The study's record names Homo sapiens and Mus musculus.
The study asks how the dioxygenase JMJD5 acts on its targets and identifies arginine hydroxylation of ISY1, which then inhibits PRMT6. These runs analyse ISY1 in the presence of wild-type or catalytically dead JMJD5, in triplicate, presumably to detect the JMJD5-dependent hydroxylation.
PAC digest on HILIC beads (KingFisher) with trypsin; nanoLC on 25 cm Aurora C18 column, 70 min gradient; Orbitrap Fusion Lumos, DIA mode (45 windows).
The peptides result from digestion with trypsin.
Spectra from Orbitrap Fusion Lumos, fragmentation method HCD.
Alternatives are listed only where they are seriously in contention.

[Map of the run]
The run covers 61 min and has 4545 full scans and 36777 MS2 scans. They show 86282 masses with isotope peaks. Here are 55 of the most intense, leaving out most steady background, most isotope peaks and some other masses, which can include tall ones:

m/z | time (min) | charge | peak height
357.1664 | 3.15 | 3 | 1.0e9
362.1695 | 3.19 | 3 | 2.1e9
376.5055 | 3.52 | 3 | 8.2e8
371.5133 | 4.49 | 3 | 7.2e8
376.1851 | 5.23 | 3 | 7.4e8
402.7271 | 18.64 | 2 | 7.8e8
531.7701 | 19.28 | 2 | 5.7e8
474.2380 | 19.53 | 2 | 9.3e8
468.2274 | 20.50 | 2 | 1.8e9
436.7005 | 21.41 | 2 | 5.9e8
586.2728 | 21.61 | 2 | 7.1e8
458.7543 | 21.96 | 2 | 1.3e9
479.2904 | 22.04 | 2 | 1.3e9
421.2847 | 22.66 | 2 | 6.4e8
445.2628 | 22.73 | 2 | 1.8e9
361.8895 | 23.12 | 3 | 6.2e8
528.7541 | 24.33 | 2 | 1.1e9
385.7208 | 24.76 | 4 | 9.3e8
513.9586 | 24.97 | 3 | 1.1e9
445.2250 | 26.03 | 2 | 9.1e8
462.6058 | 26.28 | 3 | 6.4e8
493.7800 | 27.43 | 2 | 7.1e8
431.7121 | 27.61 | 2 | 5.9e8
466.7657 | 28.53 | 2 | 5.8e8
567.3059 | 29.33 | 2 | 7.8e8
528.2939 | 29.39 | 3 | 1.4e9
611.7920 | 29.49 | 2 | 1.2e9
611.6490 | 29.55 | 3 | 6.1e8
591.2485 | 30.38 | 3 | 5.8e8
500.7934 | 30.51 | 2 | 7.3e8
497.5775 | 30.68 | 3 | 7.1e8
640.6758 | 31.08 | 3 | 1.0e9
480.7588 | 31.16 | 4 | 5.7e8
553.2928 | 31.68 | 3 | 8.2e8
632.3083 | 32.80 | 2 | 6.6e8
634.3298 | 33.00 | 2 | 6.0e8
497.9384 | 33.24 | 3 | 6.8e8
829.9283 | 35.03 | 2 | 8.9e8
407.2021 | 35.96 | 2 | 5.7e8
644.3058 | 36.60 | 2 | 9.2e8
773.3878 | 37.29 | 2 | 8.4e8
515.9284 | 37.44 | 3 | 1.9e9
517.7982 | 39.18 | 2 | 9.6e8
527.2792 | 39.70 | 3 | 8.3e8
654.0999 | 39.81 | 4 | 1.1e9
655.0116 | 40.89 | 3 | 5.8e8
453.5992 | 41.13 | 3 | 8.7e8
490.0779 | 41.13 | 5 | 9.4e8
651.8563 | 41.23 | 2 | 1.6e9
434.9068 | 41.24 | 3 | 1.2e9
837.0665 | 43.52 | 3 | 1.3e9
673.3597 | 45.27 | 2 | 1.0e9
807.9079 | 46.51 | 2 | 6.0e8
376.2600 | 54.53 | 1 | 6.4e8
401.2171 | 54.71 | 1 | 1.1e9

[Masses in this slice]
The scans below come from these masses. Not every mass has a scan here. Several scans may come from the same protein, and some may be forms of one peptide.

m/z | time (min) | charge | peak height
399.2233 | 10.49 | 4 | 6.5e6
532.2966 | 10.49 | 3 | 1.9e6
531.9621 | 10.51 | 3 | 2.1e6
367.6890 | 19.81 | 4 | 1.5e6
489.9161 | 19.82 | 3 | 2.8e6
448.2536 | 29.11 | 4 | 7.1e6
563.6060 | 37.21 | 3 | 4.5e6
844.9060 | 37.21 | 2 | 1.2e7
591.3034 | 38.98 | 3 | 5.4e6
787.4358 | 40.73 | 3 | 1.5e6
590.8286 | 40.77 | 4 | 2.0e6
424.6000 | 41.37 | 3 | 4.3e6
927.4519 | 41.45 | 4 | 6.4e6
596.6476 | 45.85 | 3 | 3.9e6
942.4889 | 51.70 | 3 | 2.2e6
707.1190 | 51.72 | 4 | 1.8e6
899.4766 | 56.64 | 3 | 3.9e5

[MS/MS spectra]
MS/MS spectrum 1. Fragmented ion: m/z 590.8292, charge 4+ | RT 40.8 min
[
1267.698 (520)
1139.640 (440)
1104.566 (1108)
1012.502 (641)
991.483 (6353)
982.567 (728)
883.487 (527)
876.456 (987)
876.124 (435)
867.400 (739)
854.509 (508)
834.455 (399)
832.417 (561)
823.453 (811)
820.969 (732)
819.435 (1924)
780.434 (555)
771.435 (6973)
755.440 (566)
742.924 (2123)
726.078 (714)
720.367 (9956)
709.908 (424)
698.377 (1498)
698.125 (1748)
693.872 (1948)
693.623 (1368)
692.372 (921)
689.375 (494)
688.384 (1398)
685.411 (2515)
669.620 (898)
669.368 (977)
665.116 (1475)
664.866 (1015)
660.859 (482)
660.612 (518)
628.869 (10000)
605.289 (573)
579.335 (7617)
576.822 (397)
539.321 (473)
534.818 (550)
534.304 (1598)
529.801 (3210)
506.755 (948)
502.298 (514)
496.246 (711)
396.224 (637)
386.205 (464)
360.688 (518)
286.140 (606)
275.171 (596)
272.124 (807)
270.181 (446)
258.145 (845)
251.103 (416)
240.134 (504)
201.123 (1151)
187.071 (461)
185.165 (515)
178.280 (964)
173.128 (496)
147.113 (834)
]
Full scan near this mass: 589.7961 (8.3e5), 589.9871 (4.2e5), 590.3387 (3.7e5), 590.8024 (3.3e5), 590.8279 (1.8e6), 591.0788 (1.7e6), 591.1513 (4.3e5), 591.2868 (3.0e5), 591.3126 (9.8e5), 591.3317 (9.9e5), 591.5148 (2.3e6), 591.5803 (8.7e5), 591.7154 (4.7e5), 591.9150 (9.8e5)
Sequences that fit:
1. TRYIGEVGDIVVGRITEVQQK (confidence 99%)
Peak labels: y1 147.113 | int GE 187.071 | y2-NH3 258.145 | int VGD 272.124 | y2 275.171 | int GEV 286.140 | b6++ 360.688 | y3-NH3 386.205 | b9++ 496.246 | y4 502.298 | y9++ 529.801 | b4 534.304 | y10++ 579.335 | y11++ 628.869 | y12++ 685.411 | a6 692.372 | b6 720.367 | y13++ 742.924 | y14++ 771.435 | b7 819.435 | y15++ 820.969 | b8 876.456 | b9 991.483 | b10 1104.566

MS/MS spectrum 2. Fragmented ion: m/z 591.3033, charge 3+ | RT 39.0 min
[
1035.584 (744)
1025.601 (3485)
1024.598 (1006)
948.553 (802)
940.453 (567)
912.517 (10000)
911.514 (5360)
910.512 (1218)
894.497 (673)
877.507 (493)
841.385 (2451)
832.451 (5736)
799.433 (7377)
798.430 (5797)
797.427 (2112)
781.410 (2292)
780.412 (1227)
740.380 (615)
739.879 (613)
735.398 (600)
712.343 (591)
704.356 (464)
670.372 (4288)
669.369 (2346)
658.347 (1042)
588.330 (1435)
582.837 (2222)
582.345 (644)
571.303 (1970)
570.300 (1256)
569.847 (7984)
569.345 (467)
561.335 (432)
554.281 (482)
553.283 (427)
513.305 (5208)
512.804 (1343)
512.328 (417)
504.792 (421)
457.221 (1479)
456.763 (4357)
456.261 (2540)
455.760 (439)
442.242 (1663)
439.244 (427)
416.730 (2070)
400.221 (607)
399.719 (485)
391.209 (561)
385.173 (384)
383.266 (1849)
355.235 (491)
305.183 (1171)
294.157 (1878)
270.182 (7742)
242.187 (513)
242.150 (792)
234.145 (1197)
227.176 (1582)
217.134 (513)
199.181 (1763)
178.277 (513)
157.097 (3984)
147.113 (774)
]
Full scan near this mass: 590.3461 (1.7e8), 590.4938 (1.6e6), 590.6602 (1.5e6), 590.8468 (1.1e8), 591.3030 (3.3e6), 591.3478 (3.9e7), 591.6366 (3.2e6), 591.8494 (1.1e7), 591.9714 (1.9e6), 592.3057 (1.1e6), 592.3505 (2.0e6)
Sequences that fit: unassigned

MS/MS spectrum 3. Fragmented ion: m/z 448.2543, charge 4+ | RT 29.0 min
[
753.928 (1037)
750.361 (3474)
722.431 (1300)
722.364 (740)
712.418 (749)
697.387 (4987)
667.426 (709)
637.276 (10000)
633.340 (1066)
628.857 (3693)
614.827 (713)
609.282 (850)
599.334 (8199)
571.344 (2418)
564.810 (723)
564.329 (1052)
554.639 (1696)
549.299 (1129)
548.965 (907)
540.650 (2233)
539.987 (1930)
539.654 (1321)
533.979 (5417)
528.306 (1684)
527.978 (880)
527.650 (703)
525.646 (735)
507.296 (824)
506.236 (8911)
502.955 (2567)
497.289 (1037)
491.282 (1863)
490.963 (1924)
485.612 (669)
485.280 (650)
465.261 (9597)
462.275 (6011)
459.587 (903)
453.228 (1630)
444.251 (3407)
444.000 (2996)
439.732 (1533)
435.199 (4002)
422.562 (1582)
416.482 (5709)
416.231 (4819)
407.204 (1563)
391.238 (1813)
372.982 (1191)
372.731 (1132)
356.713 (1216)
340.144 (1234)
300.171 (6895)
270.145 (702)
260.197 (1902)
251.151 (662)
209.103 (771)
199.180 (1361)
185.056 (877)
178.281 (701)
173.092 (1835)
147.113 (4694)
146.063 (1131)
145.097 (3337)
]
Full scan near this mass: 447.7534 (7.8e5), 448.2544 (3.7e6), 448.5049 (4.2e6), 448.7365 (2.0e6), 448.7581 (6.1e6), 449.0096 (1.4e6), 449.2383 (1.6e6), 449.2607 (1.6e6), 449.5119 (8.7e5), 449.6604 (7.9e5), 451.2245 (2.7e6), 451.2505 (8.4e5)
Sequences that fit: none found

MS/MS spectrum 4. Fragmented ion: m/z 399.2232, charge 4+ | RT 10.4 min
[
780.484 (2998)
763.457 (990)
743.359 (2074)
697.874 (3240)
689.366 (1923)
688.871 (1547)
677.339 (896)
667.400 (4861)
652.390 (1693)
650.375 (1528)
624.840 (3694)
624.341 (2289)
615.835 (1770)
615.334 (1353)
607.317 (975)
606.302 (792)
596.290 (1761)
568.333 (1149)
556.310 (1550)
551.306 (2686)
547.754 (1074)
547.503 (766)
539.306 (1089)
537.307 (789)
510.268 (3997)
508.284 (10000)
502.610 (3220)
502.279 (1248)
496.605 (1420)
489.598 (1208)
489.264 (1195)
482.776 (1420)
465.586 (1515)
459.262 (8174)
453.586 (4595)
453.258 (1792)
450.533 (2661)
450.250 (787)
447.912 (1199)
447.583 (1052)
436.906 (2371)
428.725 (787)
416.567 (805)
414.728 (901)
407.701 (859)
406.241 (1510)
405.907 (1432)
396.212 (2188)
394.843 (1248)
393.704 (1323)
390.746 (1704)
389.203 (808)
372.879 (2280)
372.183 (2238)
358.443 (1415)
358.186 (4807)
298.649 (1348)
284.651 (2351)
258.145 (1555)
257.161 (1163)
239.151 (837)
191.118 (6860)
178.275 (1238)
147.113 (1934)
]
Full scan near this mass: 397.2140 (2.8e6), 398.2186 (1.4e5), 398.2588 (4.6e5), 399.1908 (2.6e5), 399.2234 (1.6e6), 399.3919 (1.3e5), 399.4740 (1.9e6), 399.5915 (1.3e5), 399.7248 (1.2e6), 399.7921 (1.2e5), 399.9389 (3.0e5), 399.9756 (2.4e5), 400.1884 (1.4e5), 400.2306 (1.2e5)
Sequences that fit:
1. AFQRSSHLVRHQK (confidence 99%)
Peak labels: y1 147.113 | a2 191.118 | y2-H2O 257.161 | y2-NH3 258.145 | y6++ 390.746 | b7++ 407.701 | y11+++ 459.262 | y12+++ 508.284 | y9-H2O++ 537.307 | y4-NH3 551.306 | y4 568.333 | y5-NH3 650.375 | y5 667.400 | b6 677.339 | y6-NH3 763.457 | y6 780.484

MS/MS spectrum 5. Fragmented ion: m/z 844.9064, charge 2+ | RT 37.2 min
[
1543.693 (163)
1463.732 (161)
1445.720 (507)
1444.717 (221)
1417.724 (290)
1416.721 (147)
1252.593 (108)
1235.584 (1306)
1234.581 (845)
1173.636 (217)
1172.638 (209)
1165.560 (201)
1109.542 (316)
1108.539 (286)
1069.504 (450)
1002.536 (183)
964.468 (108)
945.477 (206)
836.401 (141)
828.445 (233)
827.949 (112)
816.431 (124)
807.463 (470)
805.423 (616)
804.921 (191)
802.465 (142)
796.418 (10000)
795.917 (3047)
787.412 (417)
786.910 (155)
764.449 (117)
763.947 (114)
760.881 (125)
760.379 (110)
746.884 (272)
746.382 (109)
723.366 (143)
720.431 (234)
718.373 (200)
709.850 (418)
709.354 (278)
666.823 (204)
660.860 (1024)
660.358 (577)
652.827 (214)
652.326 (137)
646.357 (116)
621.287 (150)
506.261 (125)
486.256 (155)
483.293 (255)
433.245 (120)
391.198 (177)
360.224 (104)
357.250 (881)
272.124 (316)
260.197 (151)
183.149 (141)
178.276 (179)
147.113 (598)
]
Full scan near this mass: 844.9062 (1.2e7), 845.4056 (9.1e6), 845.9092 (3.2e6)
Sequences that fit:
1. VGDFGLAREYGS[Phospho]PLK (confidence 99%)
Peak labels: y1 147.113 | y2 260.197 | b3 272.124 | y3 357.250 | y5-H3PO4 483.293 | y6-H3PO4 646.357 | y12-H3PO4++ 660.358 | y12++ 709.354 | y12++ 13C 709.850 | y14-H3PO4++ 746.382 | precursor-H3PO4++ 795.917 | b8 816.431 | precursor-NH3++ 836.401 | b9 945.477 | y9-H3PO4 1002.536 | b10 1108.539 | b10 13C 1109.542 | b11 1165.560 | y11-H3PO4 1172.638 | y11-H3PO4 13C 1173.636 | b12-H3PO4 1234.581 | y11-H2O 1252.593 | b14-H3PO4 1444.717

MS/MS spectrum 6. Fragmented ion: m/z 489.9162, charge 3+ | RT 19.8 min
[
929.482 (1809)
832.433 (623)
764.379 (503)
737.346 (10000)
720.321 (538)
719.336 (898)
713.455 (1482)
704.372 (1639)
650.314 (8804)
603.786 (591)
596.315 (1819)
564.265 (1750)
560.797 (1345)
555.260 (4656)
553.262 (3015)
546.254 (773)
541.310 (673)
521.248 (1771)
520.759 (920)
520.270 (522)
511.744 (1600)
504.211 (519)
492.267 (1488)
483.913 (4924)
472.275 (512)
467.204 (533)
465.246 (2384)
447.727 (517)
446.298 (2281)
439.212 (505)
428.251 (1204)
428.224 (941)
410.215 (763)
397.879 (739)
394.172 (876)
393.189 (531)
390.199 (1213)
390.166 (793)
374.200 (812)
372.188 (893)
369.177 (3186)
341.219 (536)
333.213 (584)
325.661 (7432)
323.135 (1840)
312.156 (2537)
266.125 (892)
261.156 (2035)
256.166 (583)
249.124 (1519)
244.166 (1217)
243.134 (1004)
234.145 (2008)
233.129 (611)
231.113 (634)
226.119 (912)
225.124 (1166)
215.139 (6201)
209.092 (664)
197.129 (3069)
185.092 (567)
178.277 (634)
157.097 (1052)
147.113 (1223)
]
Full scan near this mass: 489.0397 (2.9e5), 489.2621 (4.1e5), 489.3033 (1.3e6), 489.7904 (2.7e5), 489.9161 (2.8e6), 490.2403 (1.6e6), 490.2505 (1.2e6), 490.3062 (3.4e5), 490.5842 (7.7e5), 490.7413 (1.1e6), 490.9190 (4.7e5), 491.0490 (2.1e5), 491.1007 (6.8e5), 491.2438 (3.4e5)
Sequences that fit:
1. EFAHVNRADSPPK (confidence 98%)
Peak labels: y1 147.113 | y2 244.166 | a2 249.124 | y3 341.219 | y10+++ 374.200 | y11+++ 397.879 | y4 428.251 | b4-H2O 467.204 | precursor-H2O+++ 483.913 | y9++ 492.267 | b9-H2O++ 511.744 | b10-H2O++ 555.260 | y10++ 560.797 | b10++ 564.265 | y11++ 596.315 | b11-H2O++ 603.786
Likely interfering peptide: QPNAQPQYLHGSK/3 at m/z 489.92, with b2 226.119 | y2 234.145 | y4 428.224 | y5 541.310 | y6 704.372 | y7 832.433 | y8 929.482

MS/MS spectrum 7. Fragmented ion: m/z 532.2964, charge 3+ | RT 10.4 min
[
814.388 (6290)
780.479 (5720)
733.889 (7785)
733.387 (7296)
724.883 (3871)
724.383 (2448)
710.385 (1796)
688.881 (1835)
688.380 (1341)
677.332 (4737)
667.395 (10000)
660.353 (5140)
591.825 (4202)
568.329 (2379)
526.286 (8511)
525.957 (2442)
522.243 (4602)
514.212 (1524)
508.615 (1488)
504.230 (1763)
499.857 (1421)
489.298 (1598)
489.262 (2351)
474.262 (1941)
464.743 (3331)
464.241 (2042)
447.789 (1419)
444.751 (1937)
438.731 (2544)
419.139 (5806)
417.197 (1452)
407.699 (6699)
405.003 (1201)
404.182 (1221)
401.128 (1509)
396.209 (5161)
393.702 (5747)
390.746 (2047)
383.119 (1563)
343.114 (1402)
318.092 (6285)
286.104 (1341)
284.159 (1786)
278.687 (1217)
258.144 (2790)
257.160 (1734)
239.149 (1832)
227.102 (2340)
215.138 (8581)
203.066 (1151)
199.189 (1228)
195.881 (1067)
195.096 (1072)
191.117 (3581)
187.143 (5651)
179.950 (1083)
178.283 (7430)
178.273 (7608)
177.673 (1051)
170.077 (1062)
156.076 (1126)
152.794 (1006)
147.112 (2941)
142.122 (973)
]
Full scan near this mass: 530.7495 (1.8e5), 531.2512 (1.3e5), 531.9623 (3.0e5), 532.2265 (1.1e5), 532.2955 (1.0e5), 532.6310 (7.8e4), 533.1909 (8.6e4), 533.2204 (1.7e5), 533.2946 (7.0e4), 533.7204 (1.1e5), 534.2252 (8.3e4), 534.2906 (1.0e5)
Sequences that fit:
1. AFQRSSHLVRHQK as its M+1 isotope (confidence 99%)
Peak labels: y1 147.112 | a2 191.117 | y2-H2O 257.160 | y2-NH3 258.144 | y6++ 390.746 | b7++ 407.699 | b8++ 464.241 | b8++ 13C 464.743 | precursor-H2O+++ 525.957 | precursor-NH3+++ 526.286 | y4 568.329 | b10++ 591.825 | b11++ 660.353 | y5 667.395 | b6 677.332 | y11++ 688.380 | y11++ 13C 688.881 | b12++ 724.383 | b12++ 13C 724.883 | y6 780.479 | b7 814.388

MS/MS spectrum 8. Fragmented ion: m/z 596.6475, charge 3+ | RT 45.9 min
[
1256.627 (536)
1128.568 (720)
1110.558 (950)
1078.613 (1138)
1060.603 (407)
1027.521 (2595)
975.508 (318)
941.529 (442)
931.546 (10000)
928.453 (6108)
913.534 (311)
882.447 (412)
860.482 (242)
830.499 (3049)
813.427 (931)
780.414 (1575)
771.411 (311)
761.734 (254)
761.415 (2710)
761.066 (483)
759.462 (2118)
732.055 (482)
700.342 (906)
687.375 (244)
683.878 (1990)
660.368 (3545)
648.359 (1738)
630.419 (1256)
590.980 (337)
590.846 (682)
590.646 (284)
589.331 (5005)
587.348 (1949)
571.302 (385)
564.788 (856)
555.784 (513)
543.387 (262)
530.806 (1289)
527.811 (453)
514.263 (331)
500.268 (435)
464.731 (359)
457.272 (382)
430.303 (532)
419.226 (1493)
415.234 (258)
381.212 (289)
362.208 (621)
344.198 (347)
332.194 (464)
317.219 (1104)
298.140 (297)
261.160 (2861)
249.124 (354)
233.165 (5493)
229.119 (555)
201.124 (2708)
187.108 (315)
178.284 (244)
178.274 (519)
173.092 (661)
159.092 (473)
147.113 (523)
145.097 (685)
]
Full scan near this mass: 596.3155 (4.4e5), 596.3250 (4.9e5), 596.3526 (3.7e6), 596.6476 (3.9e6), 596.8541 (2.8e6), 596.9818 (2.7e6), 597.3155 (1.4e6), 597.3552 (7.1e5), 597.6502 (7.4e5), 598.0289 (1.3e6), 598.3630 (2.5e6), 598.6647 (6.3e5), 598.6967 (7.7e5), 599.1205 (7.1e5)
Sequences that fit:
1. DLWRIEDVTAGLSANK (confidence 99%)
Peak labels: int TA-CO 145.097 | y1 147.113 | W immonium 159.092 | int TA 173.092 | a2 201.124 | b2 229.119 | y2 261.160 | y3 332.194 | y8++ 381.212 | y4 419.226 | b7++ 464.731 | b8++ 514.263 | b9-H2O++ 555.784 | b9++ 564.788 | b4 571.302 | y6 589.331 | precursor-H2O+++ 590.646 | precursor-H2O+++ 13C 590.980 | y7 660.368 | y13++ 687.375 | y8 761.415 | y14-H2O++ 771.411 | y14++ 780.414 | b6 813.427 | y9 860.482 | b7 928.453 | y10 975.508 | b8 1027.521 | b9-H2O 1110.558 | b9 1128.568 | b11 1256.627
Likely interfering peptide: LFTAESLIGLK/2 at m/z 596.35, with y3 317.219 | b3 362.208 | y4 430.303 | y5 543.387 | y6 630.419 | y7 759.462 | y8 830.499 | y9 931.546 | y10 1078.613

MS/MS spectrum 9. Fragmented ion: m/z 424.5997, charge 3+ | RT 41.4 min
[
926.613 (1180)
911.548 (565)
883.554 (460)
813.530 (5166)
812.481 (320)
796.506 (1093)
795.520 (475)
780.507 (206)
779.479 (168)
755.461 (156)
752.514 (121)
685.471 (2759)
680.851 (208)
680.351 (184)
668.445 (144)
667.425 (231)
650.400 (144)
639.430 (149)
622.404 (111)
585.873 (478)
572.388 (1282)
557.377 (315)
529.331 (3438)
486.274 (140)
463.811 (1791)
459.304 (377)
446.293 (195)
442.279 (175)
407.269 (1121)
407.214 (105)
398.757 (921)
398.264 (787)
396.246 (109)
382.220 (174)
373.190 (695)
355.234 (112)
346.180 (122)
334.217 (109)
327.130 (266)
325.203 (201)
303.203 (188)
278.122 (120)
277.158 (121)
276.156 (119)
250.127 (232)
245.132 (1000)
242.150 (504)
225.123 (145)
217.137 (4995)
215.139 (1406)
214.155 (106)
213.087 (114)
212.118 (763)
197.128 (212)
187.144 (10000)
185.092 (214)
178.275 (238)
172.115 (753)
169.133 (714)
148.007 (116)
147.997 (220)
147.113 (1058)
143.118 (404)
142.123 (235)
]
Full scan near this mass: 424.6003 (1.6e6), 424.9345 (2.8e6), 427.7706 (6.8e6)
Sequences that fit:
1. TLMIQLLRGVK (confidence 99%)
Peak labels: y1 147.113 | a2 187.144 | b2-H2O 197.128 | int IQ-CO 214.155 | b2 215.139 | int LM-CO 217.137 | int IQ 242.150 | int LM 245.132 | y3 303.203 | b3 346.180 | int IQL 355.234 | int MIQ 373.190 | y7-NH3++ 398.757 | y7++ 407.269 | y4-NH3 442.279 | y4 459.304 | y8++ 463.811 | int LMIQ 486.274 | y9++ 529.331 | y5 572.388 | y10++ 585.873 | y6-NH3 668.445 | y6 685.471 | y7-NH3 796.506 | y7 813.530 | y8 926.613

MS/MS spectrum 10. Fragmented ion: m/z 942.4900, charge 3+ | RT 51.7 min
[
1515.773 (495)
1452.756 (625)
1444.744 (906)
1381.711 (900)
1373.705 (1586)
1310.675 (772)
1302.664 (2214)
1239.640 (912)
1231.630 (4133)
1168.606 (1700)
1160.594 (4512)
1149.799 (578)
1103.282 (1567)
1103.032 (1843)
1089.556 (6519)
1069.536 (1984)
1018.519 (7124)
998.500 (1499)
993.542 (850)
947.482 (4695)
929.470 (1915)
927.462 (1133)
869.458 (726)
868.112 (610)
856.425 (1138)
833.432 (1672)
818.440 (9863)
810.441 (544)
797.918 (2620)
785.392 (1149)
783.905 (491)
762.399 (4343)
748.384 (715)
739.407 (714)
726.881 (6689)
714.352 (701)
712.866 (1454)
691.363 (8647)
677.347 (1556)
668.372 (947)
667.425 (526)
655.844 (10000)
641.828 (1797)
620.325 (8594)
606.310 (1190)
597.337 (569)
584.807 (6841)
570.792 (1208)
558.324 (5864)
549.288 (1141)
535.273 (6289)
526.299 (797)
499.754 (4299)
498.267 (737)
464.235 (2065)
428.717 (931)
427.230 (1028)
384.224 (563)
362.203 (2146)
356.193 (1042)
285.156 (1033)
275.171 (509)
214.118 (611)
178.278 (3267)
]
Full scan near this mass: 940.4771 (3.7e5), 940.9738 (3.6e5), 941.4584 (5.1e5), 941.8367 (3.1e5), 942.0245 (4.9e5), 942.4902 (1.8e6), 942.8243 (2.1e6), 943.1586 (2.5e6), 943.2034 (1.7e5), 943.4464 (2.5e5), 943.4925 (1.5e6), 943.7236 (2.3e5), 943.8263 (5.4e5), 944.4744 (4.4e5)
Sequences that fit:
1. AGSREAAAAAAAAVAAAAAAAAAAEPYPVSGAK (confidence 99%)
Peak labels: int AAA 214.118 | y3 275.171 | int AAAA 285.156 | y4 362.203 | b10++ 428.717 | b11++ 464.235 | b12++ 499.754 | b13++ 535.273 | y6 558.324 | b14++ 584.807 | b15++ 620.325 | b16++ 655.844 | b17++ 691.363 | b8 714.352 | b18++ 726.881 | b19++ 762.399 | b9 785.392 | b20++ 797.918 | y8 818.440 | b21++ 833.432 | b10 856.425 | b11 927.462 | y9-H2O 929.470 | y9 947.482 | b12 998.500 | y10 1018.519 | b13 1069.536 | y11 1089.556 | y12 1160.594 | b14 1168.606 | y13 1231.630 | b15 1239.640 | y14 1302.664 | b16 1310.675 | y15 1373.705 | b17 1381.711 | y16 1444.744 | b18 1452.756 | y17 1515.773

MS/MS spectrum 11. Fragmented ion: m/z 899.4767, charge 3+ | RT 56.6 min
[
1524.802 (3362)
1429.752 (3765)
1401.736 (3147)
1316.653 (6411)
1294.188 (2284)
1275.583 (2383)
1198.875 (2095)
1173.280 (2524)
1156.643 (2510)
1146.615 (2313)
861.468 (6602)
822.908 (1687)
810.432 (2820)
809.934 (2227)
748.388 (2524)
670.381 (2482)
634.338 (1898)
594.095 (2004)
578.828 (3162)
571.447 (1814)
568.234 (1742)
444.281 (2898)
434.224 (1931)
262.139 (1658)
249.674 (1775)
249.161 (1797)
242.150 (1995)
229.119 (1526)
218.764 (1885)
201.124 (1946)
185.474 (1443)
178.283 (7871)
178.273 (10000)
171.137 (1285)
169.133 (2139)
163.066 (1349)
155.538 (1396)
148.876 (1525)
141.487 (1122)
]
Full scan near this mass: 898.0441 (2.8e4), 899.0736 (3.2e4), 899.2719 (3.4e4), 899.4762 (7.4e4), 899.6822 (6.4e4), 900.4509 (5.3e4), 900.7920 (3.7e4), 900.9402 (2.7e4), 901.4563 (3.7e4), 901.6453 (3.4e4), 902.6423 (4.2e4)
Sequences that fit: unassigned

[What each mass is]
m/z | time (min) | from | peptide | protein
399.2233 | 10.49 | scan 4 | AFQRSSHLVRHQK | ZSCAN26
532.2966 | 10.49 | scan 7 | AFQRSSHLVRHQK as its M+1 isotope | ZSCAN26
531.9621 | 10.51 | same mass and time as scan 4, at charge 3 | AFQRSSHLVRHQK | ZSCAN26
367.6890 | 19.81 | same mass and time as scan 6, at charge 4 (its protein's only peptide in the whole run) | EFAHVNRADSPPK | ELAC1 (rests on one peptide)
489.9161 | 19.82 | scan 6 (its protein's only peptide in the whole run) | EFAHVNRADSPPK | ELAC1 (rests on one peptide)
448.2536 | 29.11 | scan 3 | not assigned | -
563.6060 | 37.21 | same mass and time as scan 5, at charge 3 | VGDFGLAREYGS[Phospho]PLK | CDK11B (or a close relative)
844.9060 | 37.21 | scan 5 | VGDFGLAREYGS[Phospho]PLK | CDK11B (or a close relative)
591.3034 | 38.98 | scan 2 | not assigned | -
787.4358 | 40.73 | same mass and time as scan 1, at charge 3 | TRYIGEVGDIVVGRITEVQQK | EXOSC2
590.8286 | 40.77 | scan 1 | TRYIGEVGDIVVGRITEVQQK | EXOSC2
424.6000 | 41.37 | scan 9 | TLMIQLLRGVK | CDK11B (or a close relative)
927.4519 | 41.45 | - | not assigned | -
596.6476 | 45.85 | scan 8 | DLWRIEDVTAGLSANK | PLEKHA7
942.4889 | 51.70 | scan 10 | AGSREAAAAAAAAVAAAAAAAAAAEPYPVSGAK | ALKBH5
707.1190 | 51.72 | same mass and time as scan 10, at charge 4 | AGSREAAAAAAAAVAAAAAAAAAAEPYPVSGAK | ALKBH5
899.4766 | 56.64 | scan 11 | not assigned | -

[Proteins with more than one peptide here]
- Scans 5 and 9: 2 peptides of Cyclin-dependent kinase 11B (CDK11B, P21127). These scans cover residues 541-551 and 578-592 of its 795 residues. Each could also come from a close relative.